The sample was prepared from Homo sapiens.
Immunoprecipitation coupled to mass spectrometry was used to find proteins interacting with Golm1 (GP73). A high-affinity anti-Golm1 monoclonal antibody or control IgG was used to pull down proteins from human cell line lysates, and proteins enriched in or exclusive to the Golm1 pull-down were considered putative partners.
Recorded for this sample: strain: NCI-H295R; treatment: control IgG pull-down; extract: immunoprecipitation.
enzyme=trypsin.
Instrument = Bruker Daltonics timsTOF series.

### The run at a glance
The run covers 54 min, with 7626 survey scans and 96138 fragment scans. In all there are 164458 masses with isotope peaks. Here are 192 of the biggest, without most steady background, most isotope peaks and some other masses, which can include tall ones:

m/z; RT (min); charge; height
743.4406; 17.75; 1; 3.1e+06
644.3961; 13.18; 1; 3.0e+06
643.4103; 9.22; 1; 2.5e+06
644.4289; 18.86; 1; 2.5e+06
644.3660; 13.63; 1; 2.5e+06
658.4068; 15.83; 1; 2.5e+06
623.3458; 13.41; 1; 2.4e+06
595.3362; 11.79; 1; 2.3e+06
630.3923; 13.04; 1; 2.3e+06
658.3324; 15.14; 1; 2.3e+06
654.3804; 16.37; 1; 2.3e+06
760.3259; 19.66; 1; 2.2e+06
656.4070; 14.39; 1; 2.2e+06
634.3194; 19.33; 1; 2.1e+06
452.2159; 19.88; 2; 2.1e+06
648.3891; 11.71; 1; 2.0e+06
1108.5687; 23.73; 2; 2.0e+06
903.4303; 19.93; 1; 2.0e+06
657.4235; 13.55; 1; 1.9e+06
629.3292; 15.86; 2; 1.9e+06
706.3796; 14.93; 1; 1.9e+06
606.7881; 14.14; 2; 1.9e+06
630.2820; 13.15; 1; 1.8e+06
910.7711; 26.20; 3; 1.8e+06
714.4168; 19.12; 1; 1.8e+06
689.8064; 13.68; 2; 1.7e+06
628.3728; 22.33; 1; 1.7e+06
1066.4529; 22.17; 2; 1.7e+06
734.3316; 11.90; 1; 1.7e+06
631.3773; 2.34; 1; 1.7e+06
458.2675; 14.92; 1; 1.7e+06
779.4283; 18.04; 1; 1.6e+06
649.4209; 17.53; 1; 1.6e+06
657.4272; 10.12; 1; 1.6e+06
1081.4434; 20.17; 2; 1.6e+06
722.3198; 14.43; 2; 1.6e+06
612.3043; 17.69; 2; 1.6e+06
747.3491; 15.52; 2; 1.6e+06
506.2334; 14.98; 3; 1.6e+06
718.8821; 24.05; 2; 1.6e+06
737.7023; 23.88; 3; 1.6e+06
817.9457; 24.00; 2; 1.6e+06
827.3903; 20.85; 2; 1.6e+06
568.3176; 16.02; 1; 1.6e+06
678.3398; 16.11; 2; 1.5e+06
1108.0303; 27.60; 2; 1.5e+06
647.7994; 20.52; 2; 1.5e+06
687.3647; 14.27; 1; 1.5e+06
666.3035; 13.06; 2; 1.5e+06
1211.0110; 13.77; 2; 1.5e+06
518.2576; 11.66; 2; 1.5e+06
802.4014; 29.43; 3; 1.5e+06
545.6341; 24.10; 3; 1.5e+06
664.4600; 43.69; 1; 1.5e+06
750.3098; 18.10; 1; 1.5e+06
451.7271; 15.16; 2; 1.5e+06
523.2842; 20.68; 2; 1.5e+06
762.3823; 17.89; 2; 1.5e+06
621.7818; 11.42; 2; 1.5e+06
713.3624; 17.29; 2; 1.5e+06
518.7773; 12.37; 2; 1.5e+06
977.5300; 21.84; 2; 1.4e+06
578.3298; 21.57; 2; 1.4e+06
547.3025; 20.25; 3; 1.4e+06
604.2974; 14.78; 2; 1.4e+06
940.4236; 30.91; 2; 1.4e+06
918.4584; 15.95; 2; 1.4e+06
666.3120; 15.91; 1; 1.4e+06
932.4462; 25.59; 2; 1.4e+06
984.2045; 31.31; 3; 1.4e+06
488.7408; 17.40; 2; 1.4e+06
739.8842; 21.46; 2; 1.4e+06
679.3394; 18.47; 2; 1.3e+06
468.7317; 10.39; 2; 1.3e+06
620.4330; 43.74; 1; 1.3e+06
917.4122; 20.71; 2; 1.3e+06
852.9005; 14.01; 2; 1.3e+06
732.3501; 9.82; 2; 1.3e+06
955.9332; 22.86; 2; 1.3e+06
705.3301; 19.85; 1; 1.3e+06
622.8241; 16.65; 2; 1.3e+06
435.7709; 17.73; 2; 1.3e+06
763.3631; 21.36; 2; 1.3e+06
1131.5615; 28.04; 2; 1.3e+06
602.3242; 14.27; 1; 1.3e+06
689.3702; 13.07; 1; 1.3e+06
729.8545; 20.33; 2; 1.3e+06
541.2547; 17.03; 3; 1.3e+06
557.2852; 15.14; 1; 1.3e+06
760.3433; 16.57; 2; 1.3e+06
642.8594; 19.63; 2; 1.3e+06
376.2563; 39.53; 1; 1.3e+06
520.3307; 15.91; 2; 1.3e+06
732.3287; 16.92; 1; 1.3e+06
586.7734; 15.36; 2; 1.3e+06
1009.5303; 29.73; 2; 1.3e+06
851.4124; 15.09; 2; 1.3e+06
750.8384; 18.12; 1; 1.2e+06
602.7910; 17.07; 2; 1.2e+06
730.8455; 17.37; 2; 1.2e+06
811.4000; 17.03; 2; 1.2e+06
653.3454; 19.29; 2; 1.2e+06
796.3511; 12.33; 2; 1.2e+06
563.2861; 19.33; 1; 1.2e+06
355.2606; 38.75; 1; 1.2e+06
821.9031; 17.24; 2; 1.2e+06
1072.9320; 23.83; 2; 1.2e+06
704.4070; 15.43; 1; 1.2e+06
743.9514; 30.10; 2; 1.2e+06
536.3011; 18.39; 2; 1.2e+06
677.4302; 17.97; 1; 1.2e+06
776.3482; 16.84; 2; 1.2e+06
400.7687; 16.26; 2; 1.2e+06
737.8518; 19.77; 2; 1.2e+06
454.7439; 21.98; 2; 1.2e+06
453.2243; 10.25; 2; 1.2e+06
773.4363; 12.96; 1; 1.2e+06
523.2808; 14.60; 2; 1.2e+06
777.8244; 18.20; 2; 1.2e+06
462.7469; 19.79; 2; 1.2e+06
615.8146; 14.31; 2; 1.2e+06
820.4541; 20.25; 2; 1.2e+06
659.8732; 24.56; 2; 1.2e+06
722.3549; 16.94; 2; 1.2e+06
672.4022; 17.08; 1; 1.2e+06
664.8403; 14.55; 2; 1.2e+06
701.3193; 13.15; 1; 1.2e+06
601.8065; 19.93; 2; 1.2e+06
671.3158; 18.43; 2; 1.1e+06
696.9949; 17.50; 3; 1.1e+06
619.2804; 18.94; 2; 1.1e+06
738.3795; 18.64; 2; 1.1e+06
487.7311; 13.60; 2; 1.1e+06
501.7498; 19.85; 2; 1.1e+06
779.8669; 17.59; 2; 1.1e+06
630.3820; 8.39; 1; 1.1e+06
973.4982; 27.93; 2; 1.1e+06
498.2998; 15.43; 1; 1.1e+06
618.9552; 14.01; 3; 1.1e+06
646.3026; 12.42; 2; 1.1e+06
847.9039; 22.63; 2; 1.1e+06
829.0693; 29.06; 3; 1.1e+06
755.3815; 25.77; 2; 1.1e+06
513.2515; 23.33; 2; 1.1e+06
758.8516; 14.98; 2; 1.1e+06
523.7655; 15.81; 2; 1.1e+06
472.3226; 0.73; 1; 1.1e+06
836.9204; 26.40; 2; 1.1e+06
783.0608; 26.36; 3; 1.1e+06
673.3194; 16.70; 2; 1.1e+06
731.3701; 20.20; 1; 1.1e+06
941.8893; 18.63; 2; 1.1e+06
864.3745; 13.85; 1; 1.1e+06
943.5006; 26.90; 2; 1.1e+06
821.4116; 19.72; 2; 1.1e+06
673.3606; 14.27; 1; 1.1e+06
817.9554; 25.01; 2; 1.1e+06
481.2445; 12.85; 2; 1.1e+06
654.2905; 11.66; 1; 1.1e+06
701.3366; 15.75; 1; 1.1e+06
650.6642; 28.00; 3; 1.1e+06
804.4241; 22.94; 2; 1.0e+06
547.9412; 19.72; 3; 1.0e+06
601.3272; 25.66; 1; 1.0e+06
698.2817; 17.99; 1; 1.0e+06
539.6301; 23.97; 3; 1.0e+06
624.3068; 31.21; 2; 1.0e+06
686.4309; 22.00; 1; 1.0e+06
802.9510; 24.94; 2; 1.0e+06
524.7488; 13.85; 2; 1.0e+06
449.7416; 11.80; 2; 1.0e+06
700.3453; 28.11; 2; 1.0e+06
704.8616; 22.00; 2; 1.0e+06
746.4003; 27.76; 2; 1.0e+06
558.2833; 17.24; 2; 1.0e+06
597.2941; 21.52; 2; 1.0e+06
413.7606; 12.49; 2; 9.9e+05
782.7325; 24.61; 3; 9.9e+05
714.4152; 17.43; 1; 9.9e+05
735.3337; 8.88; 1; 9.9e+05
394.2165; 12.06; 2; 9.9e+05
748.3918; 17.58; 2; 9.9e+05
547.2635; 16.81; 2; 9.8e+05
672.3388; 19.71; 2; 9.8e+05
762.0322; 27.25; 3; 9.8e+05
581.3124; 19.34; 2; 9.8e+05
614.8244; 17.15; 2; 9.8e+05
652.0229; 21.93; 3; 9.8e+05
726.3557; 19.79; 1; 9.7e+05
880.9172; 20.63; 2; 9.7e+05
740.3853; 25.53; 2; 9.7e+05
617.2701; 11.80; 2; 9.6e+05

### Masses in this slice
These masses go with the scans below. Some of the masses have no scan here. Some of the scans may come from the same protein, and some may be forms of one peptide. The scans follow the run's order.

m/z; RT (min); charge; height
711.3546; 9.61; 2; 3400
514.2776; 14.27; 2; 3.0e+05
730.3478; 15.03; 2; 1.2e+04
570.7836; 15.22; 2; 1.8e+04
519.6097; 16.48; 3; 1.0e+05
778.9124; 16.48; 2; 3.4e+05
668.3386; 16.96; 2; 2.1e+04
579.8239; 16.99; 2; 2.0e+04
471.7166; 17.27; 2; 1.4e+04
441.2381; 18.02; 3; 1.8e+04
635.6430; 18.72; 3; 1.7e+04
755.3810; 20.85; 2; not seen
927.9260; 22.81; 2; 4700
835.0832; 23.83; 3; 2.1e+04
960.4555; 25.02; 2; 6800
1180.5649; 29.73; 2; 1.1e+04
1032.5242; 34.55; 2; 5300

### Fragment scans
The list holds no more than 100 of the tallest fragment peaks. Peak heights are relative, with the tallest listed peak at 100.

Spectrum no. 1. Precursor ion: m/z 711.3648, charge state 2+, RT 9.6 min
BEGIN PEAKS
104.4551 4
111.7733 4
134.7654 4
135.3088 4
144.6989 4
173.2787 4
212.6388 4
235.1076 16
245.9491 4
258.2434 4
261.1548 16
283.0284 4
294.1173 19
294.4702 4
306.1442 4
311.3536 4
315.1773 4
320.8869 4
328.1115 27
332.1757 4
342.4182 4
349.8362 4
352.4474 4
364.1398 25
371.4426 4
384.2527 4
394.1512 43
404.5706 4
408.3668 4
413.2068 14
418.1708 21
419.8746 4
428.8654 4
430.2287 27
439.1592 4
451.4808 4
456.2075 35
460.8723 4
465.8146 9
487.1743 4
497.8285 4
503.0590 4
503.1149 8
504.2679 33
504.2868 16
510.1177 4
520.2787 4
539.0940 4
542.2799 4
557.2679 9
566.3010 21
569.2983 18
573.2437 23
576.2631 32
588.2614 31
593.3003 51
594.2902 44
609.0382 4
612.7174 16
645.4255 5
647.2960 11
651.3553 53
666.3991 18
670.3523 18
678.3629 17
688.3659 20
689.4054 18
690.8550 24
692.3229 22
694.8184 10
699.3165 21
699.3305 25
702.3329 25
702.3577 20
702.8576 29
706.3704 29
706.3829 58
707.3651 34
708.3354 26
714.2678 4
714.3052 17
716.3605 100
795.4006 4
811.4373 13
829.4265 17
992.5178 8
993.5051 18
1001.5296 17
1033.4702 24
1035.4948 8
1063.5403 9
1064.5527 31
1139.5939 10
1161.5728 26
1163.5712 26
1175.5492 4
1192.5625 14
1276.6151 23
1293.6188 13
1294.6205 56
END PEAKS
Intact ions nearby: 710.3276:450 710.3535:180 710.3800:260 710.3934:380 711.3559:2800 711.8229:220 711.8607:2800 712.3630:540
Peptide: KTEAYLPDDKNK, 0.99
Ion assignments: 261.1548 -> y2; 504.2868 -> y4; 716.3605 -> y6; 829.4265 -> y7; 992.5178 -> y8; 1063.5403 -> y9; 1192.5625 -> y10; 1293.6188 -> y11; 430.2287 -> b4; 593.3003 -> b5; 706.3829 -> b6; 1033.4702 -> b9; 1161.5728 -> b10; 699.3305 -> y6-NH3; 811.4373 -> y7-H2O; 1175.5492 -> y10-NH3; 1276.6151 -> y11-NH3; 413.2068 -> b4-NH3; 576.2631 -> b5-NH3; 688.3659 -> b6-H2O; 702.3577 -> p-H2O²⁺; 702.8576 -> p-NH3²⁺; 328.1115 -> int(PDD); 456.2075 -> int(PDDK)

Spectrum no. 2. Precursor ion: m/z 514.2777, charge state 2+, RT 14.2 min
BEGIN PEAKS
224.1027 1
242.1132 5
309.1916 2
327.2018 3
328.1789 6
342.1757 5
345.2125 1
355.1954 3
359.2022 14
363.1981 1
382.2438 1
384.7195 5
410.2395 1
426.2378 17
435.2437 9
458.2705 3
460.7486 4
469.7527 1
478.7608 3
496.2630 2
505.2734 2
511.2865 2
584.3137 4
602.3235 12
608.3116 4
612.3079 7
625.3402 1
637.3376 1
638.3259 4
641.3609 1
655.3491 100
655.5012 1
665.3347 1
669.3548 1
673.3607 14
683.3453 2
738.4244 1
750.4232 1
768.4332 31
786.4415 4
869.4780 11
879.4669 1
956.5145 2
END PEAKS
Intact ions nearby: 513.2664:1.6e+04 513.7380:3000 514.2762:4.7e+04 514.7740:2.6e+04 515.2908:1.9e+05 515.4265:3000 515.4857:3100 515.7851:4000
Peptide: unidentified

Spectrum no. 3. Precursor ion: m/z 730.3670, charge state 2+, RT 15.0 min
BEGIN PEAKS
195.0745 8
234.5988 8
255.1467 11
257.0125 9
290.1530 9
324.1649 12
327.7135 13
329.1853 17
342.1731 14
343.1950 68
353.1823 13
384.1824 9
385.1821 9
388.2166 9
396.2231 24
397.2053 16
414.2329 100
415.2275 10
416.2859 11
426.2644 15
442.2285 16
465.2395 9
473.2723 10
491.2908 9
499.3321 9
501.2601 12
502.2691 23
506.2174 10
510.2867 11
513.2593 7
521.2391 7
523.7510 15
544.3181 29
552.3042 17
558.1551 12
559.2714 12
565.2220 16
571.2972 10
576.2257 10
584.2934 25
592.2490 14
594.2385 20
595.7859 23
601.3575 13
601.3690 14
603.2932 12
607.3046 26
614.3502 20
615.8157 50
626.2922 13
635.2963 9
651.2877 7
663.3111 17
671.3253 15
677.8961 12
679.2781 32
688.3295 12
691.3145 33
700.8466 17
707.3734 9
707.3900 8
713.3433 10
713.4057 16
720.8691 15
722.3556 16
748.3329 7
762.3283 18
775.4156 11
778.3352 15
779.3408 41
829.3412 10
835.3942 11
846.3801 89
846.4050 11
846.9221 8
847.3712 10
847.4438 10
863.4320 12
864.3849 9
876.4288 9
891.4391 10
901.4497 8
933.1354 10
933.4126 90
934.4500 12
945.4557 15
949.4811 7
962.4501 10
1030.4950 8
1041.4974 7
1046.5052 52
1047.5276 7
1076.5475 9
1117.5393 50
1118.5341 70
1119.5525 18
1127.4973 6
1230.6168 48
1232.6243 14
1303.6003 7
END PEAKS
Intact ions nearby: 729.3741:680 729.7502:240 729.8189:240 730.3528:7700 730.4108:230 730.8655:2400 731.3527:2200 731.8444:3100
Peptide: TQIALSPNNHEVH, 0.99
Ion assignments: 255.1467 -> y2; 384.1824 -> y3; 521.2391 -> y4; 635.2963 -> y5; 846.3801 -> y7; 933.4126 -> y8; 1046.5052 -> y9; 523.7510 -> y9²⁺; 1117.5393 -> y10; 559.2714 -> y10²⁺; 1230.6168 -> y11; 615.8157 -> y11²⁺; 343.1950 -> b3; 414.2329 -> b4; 614.3502 -> b6; 1076.5475 -> b10; 603.2932 -> b11²⁺; 607.3046 -> y11-NH3²⁺; 671.3253 -> y12-NH3²⁺; 396.2231 -> b4-H2O; 397.2053 -> b4-NH3; 510.2867 -> b5-NH3; 592.2490 -> int(PNNHE); 691.3145 -> int(PNNHEV); 1118.5341 -> y10 13C

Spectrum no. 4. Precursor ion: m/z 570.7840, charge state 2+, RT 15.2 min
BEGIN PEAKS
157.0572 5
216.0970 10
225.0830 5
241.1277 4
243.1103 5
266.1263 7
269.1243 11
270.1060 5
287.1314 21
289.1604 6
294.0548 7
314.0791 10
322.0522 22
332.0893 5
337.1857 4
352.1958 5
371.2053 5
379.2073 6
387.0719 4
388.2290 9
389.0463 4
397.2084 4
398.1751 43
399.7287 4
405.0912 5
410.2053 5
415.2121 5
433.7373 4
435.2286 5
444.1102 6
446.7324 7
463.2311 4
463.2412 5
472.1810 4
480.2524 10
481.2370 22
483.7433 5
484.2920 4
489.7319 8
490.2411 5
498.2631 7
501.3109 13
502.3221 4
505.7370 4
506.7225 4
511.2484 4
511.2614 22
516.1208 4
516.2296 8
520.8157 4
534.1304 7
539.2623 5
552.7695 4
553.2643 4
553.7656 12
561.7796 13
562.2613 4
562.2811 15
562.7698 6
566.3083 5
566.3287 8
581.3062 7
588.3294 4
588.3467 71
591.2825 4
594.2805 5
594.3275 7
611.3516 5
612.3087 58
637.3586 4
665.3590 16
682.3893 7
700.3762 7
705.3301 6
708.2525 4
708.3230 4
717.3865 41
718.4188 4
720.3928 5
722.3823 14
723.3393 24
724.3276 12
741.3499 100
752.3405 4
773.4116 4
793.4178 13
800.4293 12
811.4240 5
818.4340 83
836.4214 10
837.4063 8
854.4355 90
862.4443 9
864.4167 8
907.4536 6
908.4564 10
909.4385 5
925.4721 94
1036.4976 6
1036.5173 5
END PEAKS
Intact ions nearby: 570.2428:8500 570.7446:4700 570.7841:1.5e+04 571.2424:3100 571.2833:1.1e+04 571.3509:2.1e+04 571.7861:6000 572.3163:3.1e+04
Peptide: NTALETLHQN, 0.99
Ion assignments: 398.1751 -> y3; 511.2614 -> y4; 612.3087 -> y5; 741.3499 -> y6; 854.4355 -> y7; 925.4721 -> y8; 463.2412 -> y8²⁺; 216.0970 -> b2; 287.1314 -> b3; 243.1103 -> y2-H2O; 723.3393 -> y6-H2O; 724.3276 -> y6-NH3; 836.4214 -> y7-H2O; 837.4063 -> y7-NH3; 907.4536 -> y8-H2O; 269.1243 -> b3-H2O; 270.1060 -> b3-NH3; 511.2484 -> b5-H2O; 862.4443 -> b8-H2O; 561.7796 -> p-H2O²⁺; 266.1263 -> int(HQ); 352.1958 -> int(TLH); 379.2073 -> int(LHQ); 480.2524 -> int(TLHQ); 481.2370 -> int(ETLH); 562.2811 -> p-H2O²⁺ 13C

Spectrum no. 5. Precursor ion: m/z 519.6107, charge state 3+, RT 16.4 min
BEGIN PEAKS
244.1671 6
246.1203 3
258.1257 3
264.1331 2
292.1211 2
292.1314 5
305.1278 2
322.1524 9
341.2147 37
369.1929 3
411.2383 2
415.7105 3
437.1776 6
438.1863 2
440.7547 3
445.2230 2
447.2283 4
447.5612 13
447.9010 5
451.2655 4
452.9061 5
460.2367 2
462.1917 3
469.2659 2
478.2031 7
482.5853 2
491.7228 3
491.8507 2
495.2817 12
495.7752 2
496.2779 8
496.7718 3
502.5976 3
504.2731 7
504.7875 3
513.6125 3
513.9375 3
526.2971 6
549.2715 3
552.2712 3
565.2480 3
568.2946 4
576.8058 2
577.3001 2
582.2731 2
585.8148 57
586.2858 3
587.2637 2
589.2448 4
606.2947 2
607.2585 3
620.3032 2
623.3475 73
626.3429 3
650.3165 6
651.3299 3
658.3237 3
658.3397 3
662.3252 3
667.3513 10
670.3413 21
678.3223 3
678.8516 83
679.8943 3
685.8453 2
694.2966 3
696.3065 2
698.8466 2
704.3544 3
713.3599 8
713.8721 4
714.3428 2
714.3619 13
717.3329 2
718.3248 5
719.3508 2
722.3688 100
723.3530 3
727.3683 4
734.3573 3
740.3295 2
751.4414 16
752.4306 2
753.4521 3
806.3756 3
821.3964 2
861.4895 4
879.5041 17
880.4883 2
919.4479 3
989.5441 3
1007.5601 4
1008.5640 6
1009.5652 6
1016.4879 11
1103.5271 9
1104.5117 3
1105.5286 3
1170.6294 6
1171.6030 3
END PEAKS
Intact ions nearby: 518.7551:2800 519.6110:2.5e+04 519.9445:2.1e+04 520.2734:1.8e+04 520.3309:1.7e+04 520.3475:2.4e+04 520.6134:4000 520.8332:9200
Peptide: LSWYQQKPGQPPK, 0.99
Ion assignments: 244.1671 -> y2; 341.2147 -> y3; 526.2971 -> y5; 623.3475 -> y6; 751.4414 -> y7; 879.5041 -> y8; 1007.5601 -> y9; 1170.6294 -> y10; 585.8148 -> y10²⁺; 678.8516 -> y11²⁺; 452.9061 -> y11³⁺; 722.3688 -> y12²⁺; 678.3223 -> b5; 806.3756 -> b6; 451.2655 -> y4-H2O; 495.7752 -> y9-NH3²⁺; 577.3001 -> y10-NH3²⁺; 670.3413 -> y11-NH3²⁺; 713.3599 -> y12-H2O²⁺; 369.1929 -> b3-H2O; 513.6125 -> p-H2O³⁺; 513.9375 -> p-NH3³⁺; 437.1776 -> int(SWY); 478.2031 -> int(WYQ)

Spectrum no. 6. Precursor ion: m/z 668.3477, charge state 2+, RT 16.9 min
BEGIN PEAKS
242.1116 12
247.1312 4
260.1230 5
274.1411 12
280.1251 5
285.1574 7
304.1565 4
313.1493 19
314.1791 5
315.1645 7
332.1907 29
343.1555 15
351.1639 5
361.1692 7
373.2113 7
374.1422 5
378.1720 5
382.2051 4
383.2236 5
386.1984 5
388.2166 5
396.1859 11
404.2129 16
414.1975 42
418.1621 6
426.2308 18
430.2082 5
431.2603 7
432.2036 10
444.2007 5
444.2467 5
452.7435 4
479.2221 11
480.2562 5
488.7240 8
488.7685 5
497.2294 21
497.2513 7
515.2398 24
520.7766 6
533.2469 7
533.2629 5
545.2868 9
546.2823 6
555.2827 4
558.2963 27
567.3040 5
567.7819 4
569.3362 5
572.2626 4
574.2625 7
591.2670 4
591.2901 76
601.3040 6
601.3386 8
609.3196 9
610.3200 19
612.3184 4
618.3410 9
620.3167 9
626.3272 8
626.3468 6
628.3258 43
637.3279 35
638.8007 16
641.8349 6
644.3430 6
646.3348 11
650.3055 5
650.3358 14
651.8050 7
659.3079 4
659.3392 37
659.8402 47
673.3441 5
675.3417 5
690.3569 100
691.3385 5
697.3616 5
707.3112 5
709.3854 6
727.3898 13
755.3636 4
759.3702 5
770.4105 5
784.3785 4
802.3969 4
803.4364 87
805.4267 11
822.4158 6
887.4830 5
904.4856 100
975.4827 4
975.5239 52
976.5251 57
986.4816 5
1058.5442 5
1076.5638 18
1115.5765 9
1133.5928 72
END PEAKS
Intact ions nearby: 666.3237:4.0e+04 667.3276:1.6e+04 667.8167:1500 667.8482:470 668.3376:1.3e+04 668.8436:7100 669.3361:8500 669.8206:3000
Peptide: TTGTATIVC(+57.02)VANK, 0.99
Ion assignments: 332.1907 -> y3; 431.2603 -> y4; 591.2901 -> y5; 690.3569 -> y6; 803.4364 -> y7; 904.4856 -> y8; 452.7435 -> y8²⁺; 975.5239 -> y9; 1076.5638 -> y10; 1133.5928 -> y11; 567.3040 -> y11²⁺; 260.1230 -> b3; 361.1692 -> b4; 432.2036 -> b5; 533.2629 -> b6; 646.3348 -> b7; 314.1791 -> y3-H2O; 315.1645 -> y3-NH3; 574.2625 -> y5-NH3; 1058.5442 -> y10-H2O; 1115.5765 -> y11-H2O; 558.2963 -> y11-H2O²⁺; 609.3196 -> y12-NH3²⁺; 242.1116 -> b3-H2O; 343.1555 -> b4-H2O; 414.1975 -> b5-H2O; 515.2398 -> b6-H2O; 628.3258 -> b7-H2O; 727.3898 -> b8-H2O; 986.4816 -> b10-H2O; 404.2129 -> a5; 618.3410 -> a7; 659.3392 -> p-H2O²⁺; 659.8402 -> p-NH3²⁺; 430.2082 -> int(VC(+57.02)VA); 976.5251 -> y9 13C

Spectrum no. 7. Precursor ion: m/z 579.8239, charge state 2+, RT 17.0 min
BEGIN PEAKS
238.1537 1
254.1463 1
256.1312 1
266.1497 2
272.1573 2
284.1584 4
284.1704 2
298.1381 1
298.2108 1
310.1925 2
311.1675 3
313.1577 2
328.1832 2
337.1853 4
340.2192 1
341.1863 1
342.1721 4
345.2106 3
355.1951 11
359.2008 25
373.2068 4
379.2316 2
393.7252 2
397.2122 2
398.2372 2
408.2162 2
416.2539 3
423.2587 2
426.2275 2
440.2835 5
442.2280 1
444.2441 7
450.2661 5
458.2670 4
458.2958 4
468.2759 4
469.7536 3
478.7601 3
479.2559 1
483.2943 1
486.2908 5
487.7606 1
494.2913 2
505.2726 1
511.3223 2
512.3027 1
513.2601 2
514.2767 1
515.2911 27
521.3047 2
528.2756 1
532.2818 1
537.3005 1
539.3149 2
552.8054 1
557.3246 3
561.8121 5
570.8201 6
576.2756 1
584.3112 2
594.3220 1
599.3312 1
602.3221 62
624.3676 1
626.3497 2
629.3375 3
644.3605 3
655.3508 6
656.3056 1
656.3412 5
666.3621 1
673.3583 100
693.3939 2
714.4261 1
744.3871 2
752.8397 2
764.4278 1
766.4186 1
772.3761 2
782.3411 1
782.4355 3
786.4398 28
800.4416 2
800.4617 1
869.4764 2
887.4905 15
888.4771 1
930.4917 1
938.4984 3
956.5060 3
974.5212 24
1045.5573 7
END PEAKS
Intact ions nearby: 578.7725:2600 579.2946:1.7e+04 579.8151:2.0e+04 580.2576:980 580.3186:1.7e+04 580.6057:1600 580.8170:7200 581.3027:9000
Peptide: ASITLQEQLR, 0.45; alternatively AISTLQEQLR, 0.05
The peaks leave doubt about the order of one residue pair.
Ion assignments, assuming the first: 416.2539 -> y3; 673.3583 -> y5; 337.1853 -> y5²⁺; 786.4398 -> y6; 393.7252 -> y6²⁺; 887.4905 -> y7; 444.2441 -> y7²⁺; 272.1573 -> b3; 373.2068 -> b4; 486.2908 -> b5; 528.2756 -> y4-NH3; 655.3508 -> y5-H2O; 656.3412 -> y5-NH3; 328.1832 -> y5-H2O²⁺; 869.4764 -> y7-H2O; 254.1463 -> b3-H2O; 355.1951 -> b4-H2O; 468.2759 -> b5-H2O; 345.2106 -> a4; 458.2958 -> a5; 570.8201 -> p-H2O²⁺

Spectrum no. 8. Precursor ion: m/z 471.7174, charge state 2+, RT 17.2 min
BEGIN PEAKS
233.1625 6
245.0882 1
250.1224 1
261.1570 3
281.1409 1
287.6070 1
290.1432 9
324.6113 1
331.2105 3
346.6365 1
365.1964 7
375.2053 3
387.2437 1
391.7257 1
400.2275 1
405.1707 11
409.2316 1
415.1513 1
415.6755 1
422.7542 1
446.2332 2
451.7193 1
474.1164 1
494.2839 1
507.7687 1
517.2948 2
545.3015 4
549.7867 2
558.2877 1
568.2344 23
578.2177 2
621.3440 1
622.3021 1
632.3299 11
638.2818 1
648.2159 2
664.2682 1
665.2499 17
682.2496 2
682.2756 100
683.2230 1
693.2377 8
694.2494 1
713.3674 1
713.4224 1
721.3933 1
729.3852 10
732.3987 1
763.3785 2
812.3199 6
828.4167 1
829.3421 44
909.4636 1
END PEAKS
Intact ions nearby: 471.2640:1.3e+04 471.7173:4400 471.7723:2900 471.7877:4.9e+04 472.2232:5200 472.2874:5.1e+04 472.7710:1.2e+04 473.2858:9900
Peptide: LFNYDDR, 0.99
Ion assignments: 290.1432 -> y2; 405.1707 -> y3; 568.2344 -> y4; 682.2756 -> y5; 829.3421 -> y6; 261.1570 -> b2; 375.2053 -> b3; 664.2682 -> y5-H2O; 665.2499 -> y5-NH3; 812.3199 -> y6-NH3; 233.1625 -> a2

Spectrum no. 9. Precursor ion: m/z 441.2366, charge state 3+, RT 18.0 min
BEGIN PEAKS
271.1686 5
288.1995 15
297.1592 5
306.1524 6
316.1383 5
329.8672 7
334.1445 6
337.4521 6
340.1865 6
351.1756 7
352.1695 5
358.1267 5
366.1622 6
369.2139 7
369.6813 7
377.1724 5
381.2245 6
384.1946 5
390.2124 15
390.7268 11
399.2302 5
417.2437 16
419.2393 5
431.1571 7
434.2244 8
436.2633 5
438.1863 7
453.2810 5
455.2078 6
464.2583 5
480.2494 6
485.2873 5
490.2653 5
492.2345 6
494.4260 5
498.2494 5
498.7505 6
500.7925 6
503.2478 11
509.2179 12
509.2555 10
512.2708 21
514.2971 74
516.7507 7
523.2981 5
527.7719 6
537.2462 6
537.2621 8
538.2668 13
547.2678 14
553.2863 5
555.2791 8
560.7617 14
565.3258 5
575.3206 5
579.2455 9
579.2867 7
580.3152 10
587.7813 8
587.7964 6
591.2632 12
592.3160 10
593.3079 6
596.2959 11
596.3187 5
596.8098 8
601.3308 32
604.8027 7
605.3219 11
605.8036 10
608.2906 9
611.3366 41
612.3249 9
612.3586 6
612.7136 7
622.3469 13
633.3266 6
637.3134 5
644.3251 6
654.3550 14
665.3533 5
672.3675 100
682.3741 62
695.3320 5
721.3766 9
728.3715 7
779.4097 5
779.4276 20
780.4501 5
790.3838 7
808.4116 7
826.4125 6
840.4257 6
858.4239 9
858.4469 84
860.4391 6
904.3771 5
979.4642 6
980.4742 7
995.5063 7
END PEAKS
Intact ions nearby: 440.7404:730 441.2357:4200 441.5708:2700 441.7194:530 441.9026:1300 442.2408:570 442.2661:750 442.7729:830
Peptide: IVNHWASPELR, 0.99
Ion assignments: 288.1995 -> y2; 417.2437 -> y3; 514.2971 -> y4; 601.3308 -> y5; 672.3675 -> y6; 858.4469 -> y7; 995.5063 -> y8; 498.2494 -> y8²⁺; 555.2791 -> y9²⁺; 604.8027 -> y10²⁺; 464.2583 -> b4; 721.3766 -> b6; 808.4116 -> b7; 399.2302 -> y3-H2O; 654.3550 -> y6-H2O; 840.4257 -> y7-H2O; 596.2959 -> y10-NH3²⁺; 790.3838 -> b7-H2O; 436.2633 -> a4; 340.1865 -> int(PEL); 351.1756 -> int(VNH); 438.1863 -> int(NHW)

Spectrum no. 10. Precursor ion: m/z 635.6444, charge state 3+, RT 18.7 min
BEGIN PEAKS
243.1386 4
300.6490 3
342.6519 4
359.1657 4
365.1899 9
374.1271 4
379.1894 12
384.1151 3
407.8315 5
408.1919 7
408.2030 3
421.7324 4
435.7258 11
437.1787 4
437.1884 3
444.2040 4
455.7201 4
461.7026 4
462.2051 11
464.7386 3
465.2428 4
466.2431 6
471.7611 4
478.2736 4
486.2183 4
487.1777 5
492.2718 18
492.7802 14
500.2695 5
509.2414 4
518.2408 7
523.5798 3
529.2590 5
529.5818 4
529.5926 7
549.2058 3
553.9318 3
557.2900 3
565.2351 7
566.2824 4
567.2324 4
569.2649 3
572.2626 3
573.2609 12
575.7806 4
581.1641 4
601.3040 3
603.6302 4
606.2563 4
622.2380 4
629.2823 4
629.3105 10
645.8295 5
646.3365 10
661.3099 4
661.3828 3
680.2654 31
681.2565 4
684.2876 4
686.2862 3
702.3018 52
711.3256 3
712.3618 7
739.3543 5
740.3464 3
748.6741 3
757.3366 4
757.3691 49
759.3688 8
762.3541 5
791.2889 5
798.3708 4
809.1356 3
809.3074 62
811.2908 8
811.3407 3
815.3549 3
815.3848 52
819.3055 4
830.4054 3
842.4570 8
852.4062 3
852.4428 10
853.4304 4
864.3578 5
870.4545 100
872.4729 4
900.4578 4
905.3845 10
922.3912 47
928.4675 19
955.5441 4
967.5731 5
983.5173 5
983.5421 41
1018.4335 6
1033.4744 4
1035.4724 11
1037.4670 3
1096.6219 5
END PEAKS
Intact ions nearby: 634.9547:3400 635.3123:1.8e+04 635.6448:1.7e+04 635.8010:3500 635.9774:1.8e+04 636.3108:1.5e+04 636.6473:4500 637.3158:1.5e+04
Peptide: unidentified

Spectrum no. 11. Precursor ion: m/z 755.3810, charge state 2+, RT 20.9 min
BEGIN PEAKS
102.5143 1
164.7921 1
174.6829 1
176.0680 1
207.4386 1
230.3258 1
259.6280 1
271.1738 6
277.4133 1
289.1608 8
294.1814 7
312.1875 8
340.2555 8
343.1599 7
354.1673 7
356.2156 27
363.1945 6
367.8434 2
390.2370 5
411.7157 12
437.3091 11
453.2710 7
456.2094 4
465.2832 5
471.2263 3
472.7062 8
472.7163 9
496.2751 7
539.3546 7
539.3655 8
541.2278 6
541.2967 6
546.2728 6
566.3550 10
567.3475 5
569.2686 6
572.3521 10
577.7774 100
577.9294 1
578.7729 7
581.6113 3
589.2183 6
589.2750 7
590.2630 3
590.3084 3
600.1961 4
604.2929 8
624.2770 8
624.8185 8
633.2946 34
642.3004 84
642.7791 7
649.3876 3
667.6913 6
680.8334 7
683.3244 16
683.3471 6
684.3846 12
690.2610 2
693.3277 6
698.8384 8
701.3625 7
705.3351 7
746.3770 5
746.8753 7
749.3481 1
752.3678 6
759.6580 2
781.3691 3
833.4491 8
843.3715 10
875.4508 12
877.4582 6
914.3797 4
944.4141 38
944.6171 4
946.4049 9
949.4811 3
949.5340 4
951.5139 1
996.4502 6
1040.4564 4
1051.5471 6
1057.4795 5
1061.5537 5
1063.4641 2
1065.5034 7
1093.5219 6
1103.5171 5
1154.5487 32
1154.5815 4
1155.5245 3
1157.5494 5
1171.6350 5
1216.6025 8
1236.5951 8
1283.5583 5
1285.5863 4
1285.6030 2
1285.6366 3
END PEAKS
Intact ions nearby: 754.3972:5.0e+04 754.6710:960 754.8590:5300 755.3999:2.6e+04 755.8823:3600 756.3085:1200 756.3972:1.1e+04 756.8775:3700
Peptide: LLEPITC(+57.02)HAWNR, 0.99
Ion assignments: 289.1608 -> y2; 546.2728 -> y4; 683.3471 -> y5; 843.3715 -> y6; 944.4141 -> y7; 472.7163 -> y7²⁺; 1057.4795 -> y8; 1154.5487 -> y9; 577.7774 -> y9²⁺; 642.3004 -> y10²⁺; 698.8384 -> y11²⁺; 356.2156 -> b3; 453.2710 -> b4; 566.3550 -> b5; 1040.4564 -> y8-NH3; 569.2686 -> y9-NH3²⁺; 633.2946 -> y10-H2O²⁺; 649.3876 -> b6-H2O; 746.3770 -> p-H2O²⁺; 746.8753 -> p-NH3²⁺

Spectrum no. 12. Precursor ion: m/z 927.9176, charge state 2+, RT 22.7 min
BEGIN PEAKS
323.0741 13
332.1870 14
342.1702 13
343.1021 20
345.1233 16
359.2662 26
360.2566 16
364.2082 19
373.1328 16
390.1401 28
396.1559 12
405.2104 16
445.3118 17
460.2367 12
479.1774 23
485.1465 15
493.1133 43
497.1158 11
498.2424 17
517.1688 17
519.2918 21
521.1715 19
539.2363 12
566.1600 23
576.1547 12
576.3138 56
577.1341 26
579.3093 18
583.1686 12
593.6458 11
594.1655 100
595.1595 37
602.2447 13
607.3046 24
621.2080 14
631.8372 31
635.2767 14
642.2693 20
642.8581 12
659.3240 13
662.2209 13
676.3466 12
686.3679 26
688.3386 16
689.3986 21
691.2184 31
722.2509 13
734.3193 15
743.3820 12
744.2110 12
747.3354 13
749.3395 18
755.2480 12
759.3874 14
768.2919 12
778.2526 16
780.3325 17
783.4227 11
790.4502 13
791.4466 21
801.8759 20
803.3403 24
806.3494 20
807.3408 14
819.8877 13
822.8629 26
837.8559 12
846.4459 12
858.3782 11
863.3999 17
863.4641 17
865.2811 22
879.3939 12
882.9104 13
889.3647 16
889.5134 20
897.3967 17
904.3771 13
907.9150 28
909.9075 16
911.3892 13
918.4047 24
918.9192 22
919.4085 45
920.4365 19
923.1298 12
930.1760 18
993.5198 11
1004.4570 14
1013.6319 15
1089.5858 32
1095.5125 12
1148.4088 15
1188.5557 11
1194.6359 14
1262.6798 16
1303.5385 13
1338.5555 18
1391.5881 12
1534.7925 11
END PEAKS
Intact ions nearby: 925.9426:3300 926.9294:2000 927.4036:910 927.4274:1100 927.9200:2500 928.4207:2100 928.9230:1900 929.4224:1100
Peptide: C(+57.02)C(+57.02)GDTPSSTVTLGC(+57.02)LVK, 0.99
Ion assignments: 359.2662 -> y3; 519.2918 -> y4; 576.3138 -> y5; 689.3986 -> y6; 790.4502 -> y7; 889.5134 -> y8; 1534.7925 -> y15; 493.1133 -> b4; 594.1655 -> b5; 691.2184 -> b6; 778.2526 -> b7; 865.2811 -> b8; 759.3874 -> y15-NH3²⁺; 576.1547 -> b5-H2O; 918.9192 -> p-H2O²⁺; 919.4085 -> p-NH3²⁺

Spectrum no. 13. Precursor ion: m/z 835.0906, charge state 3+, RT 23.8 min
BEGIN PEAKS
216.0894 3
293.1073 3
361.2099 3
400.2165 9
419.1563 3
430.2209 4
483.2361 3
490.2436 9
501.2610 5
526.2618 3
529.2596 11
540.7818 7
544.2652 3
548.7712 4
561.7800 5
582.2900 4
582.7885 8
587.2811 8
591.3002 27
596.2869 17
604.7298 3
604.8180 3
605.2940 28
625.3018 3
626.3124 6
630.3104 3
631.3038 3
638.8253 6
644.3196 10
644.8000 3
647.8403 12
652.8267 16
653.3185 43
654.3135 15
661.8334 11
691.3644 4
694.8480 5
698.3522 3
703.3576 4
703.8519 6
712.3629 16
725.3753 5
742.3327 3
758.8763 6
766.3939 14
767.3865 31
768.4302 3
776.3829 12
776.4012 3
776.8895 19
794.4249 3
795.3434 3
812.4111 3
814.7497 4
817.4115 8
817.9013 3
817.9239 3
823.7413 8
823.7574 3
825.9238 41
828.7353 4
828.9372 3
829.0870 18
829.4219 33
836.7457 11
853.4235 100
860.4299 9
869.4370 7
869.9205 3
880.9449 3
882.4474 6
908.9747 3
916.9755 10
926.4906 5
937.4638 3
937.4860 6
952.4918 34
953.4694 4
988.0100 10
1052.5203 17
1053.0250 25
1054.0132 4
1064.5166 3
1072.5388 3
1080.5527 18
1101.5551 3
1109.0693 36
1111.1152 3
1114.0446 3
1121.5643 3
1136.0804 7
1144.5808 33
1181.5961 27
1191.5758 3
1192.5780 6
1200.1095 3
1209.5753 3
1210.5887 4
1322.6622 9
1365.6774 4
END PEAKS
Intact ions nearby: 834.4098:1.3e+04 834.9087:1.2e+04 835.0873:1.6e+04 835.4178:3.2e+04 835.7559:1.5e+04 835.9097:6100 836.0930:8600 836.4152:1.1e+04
Peptide: NTALETLHQNSITQVSIYEVDK, 0.99
Ion assignments: 361.2099 -> y3; 490.2436 -> y4; 653.3185 -> y5; 766.3939 -> y6; 853.4235 -> y7; 952.4918 -> y8; 1080.5527 -> y9; 540.7818 -> y9²⁺; 1181.5961 -> y10; 591.3002 -> y10²⁺; 647.8403 -> y11²⁺; 691.3644 -> y12²⁺; 812.4111 -> y14²⁺; 880.9449 -> y15²⁺; 937.4860 -> y16²⁺; 988.0100 -> y17²⁺; 1052.5203 -> y18²⁺; 1109.0693 -> y19²⁺; 1144.5808 -> y20²⁺; 400.2165 -> b4; 529.2596 -> b5; 630.3104 -> b6; 561.7800 -> b10²⁺; 1209.5753 -> b11; 605.2940 -> b11²⁺; 1322.6622 -> b12; 661.8334 -> b12²⁺; 712.3629 -> b13²⁺; 776.3829 -> b14²⁺; 825.9238 -> b15²⁺; 869.4370 -> b16²⁺; 1121.5643 -> b20²⁺; 582.2900 -> y10-H2O²⁺; 582.7885 -> y10-NH3²⁺; 1136.0804 -> y20-NH3²⁺; 725.3753 -> b7-H2O; 1191.5758 -> b11-H2O; 1192.5780 -> b11-NH3; 596.2869 -> b11-H2O²⁺; 652.8267 -> b12-H2O²⁺; 703.3576 -> b13-H2O²⁺; 703.8519 -> b13-NH3²⁺; 767.3865 -> b14-H2O²⁺; 817.4115 -> b15-NH3²⁺; 860.4299 -> b16-H2O²⁺; 916.9755 -> b17-H2O²⁺; 501.2610 -> a5; 829.0870 -> p-H2O³⁺; 829.4219 -> p-NH3³⁺; 776.8895 -> b14²⁺ 13C; 1053.0250 -> y18²⁺ 13C; 1210.5887 -> b11 13C

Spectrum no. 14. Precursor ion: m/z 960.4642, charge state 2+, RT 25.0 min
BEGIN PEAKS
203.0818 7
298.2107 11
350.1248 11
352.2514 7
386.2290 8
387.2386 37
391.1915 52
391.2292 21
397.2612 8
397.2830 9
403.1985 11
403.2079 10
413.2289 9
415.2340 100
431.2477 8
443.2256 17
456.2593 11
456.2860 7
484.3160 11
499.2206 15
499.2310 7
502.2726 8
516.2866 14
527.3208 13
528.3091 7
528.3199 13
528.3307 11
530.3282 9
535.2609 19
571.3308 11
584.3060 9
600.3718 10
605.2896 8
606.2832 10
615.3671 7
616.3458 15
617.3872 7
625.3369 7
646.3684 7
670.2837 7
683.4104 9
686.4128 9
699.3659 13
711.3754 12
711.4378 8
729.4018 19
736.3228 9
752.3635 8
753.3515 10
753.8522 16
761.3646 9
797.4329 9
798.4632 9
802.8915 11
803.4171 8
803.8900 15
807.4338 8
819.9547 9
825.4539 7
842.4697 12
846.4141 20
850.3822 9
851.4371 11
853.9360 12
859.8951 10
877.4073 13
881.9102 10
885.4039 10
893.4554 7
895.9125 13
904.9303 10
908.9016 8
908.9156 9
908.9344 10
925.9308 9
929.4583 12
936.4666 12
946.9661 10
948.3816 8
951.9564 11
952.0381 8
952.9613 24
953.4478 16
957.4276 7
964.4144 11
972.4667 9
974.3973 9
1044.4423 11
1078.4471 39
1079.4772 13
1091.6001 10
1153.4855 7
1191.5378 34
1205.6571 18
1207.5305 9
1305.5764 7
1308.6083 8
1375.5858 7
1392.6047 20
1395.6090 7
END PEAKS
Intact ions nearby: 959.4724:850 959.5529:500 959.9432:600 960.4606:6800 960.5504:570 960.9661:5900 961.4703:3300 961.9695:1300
Peptide: LAMVLSNLNNNMDVESR, 0.99
Ion assignments: 391.1915 -> y3; 605.2896 -> y5; 736.3228 -> y6; 850.3822 -> y7; 964.4144 -> y8; 1078.4471 -> y9; 1191.5378 -> y10; 1305.5764 -> y11; 1392.6047 -> y12; 753.3515 -> y13²⁺; 802.8915 -> y14²⁺; 415.2340 -> b4; 528.3199 -> b5; 729.4018 -> b7; 842.4697 -> b8; 1375.5858 -> y12-NH3; 859.8951 -> y15-NH3²⁺; 711.3754 -> b7-H2O; 825.4539 -> b8-NH3; 387.2386 -> a4; 951.9564 -> p-NH3²⁺; 753.8522 -> y13²⁺ 13C

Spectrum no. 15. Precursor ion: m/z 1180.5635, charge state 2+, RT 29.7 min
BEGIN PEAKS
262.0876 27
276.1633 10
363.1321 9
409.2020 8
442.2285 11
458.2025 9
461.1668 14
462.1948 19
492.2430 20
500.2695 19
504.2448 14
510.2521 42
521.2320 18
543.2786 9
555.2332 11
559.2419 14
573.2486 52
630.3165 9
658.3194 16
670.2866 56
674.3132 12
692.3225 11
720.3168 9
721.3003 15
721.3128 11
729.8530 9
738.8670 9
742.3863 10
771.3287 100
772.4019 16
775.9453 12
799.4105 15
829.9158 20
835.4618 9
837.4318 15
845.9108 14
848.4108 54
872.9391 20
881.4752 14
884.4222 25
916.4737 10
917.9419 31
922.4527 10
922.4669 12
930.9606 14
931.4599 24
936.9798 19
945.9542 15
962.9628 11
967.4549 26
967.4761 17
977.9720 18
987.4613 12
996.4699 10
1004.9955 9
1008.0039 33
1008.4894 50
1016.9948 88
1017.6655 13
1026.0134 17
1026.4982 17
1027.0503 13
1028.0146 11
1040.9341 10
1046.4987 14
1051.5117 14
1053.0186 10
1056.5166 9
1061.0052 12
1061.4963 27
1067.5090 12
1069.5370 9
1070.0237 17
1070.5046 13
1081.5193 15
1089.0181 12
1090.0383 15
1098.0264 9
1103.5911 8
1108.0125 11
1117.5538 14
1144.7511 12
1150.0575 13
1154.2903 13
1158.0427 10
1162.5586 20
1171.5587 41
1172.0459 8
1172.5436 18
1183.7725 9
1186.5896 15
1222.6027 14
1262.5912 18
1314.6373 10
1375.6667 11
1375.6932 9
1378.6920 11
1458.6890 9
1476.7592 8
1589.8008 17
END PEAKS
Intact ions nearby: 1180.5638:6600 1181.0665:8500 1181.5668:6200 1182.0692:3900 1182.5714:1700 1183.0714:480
Peptide: ESEGGLFKPTDTLTLTC(+57.02)TVSGF, 0.99
Ion assignments: 409.2020 -> y4; 510.2521 -> y5; 670.2866 -> y6; 771.3287 -> y7; 884.4222 -> y8; 1314.6373 -> y12; 1008.0039 -> y19²⁺; 573.2486 -> b6; 720.3168 -> b7; 848.4108 -> b8; 1046.4987 -> b10; 1262.5912 -> b12; 1375.6667 -> b13; 738.8670 -> b14²⁺; 1589.8008 -> b15; 1026.0134 -> b19²⁺; 1069.5370 -> b20²⁺; 1098.0264 -> b21²⁺; 492.2430 -> y5-H2O; 967.4549 -> y9-H2O; 555.2332 -> b6-H2O; 1458.6890 -> b14-H2O; 729.8530 -> b14-H2O²⁺; 837.4318 -> b16-NH3²⁺; 1016.9948 -> b19-H2O²⁺; 1061.0052 -> b20-NH3²⁺; 1089.0181 -> b21-H2O²⁺; 692.3225 -> a7; 1171.5587 -> p-H2O²⁺; 1172.0459 -> p-NH3²⁺; 363.1321 -> int(TC(+57.02)T); 442.2285 -> int(KPTD); 1172.5436 -> p-NH3²⁺ 13C

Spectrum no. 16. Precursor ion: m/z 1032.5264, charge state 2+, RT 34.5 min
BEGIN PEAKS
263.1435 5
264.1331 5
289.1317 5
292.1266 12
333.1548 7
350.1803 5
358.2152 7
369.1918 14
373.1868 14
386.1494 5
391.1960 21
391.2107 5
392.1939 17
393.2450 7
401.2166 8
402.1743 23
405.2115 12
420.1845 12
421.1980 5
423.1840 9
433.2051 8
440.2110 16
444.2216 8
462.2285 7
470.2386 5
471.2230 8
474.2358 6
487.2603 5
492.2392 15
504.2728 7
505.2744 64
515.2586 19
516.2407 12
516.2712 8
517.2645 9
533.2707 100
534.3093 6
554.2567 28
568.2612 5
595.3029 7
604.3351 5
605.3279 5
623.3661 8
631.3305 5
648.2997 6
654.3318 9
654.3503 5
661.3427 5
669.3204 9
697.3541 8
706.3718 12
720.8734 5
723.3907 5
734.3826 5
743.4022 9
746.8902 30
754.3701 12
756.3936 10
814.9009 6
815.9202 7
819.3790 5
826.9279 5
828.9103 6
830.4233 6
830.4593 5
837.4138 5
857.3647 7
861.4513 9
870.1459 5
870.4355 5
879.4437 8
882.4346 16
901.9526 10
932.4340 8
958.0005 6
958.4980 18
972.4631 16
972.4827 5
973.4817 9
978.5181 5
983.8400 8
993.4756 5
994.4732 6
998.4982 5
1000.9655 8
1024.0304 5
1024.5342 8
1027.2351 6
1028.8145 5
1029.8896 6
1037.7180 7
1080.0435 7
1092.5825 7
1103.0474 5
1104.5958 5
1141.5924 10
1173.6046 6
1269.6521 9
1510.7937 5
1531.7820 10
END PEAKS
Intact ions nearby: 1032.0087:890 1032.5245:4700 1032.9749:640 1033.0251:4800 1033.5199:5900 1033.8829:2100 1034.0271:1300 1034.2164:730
Peptide: FANSLPINDPLQTVYQLM, 0.99
Ion assignments: 263.1435 -> y2; 391.1960 -> y3; 554.2567 -> y4; 754.3701 -> y6; 882.4346 -> y7; 1092.5825 -> y9; 1531.7820 -> y13; 333.1548 -> b3; 420.1845 -> b4; 533.2707 -> b5; 743.4022 -> b7; 972.4827 -> b9; 1510.7937 -> b14; 373.1868 -> y3-H2O; 402.1743 -> b4-H2O; 515.2586 -> b5-H2O; 516.2407 -> b5-NH3; 392.1939 -> a4; 505.2744 -> a5; 1024.0304 -> p-NH3²⁺; 405.2115 -> int(YQL); 440.2110 -> int(PIND); 1024.5342 -> p-NH3²⁺ 13C

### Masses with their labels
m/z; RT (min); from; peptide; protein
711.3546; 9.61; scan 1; KTEAYLPDDKNK; SEC16A
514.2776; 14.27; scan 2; unknown; -
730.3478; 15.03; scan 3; TQIALSPNNHEVH; ARPC1A
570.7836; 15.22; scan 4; NTALETLHQN; ARPC1A
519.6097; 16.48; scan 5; LSWYQQKPGQPPK; -
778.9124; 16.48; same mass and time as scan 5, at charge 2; LSWYQQKPGQPPK; -
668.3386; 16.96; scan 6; TTGTATIVC(+57.02)VANK; -
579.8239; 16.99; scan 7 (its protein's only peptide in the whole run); ASITLQEQLR (only a guess); TOP1MT, if the peptide is right (rests on one peptide)
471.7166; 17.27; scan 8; LFNYDDR; ARPC1A
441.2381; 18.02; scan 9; IVNHWASPELR; SEC16A
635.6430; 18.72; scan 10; unknown; -
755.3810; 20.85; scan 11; LLEPITC(+57.02)HAWNR; ARPC1A
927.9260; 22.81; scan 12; C(+57.02)C(+57.02)GDTPSSTVTLGC(+57.02)LVK; -
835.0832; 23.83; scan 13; NTALETLHQNSITQVSIYEVDK; ARPC1A
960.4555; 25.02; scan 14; LAMVLSNLNNNMDVESR; SEC16A
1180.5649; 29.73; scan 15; ESEGGLFKPTDTLTLTC(+57.02)TVSGF; -
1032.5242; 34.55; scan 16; FANSLPINDPLQTVYQLM; SEC16A

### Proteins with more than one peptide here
- Scans 1, 9, 14 and 16: 4 peptides of Protein transport protein Sec16A (SEC16A, O15027). These scans cover residues 308-318, 1665-1682, 1705-1721 and 2118-2129 of its 2357 residues.
- Scans 3, 4, 8, 11 and 13: 5 peptides of Actin-related protein 2/3 complex subunit 1A (ARPC1A, Q92747). These scans cover residues 7-18, 21-33, 271-277 and 316-337 of its 370 residues.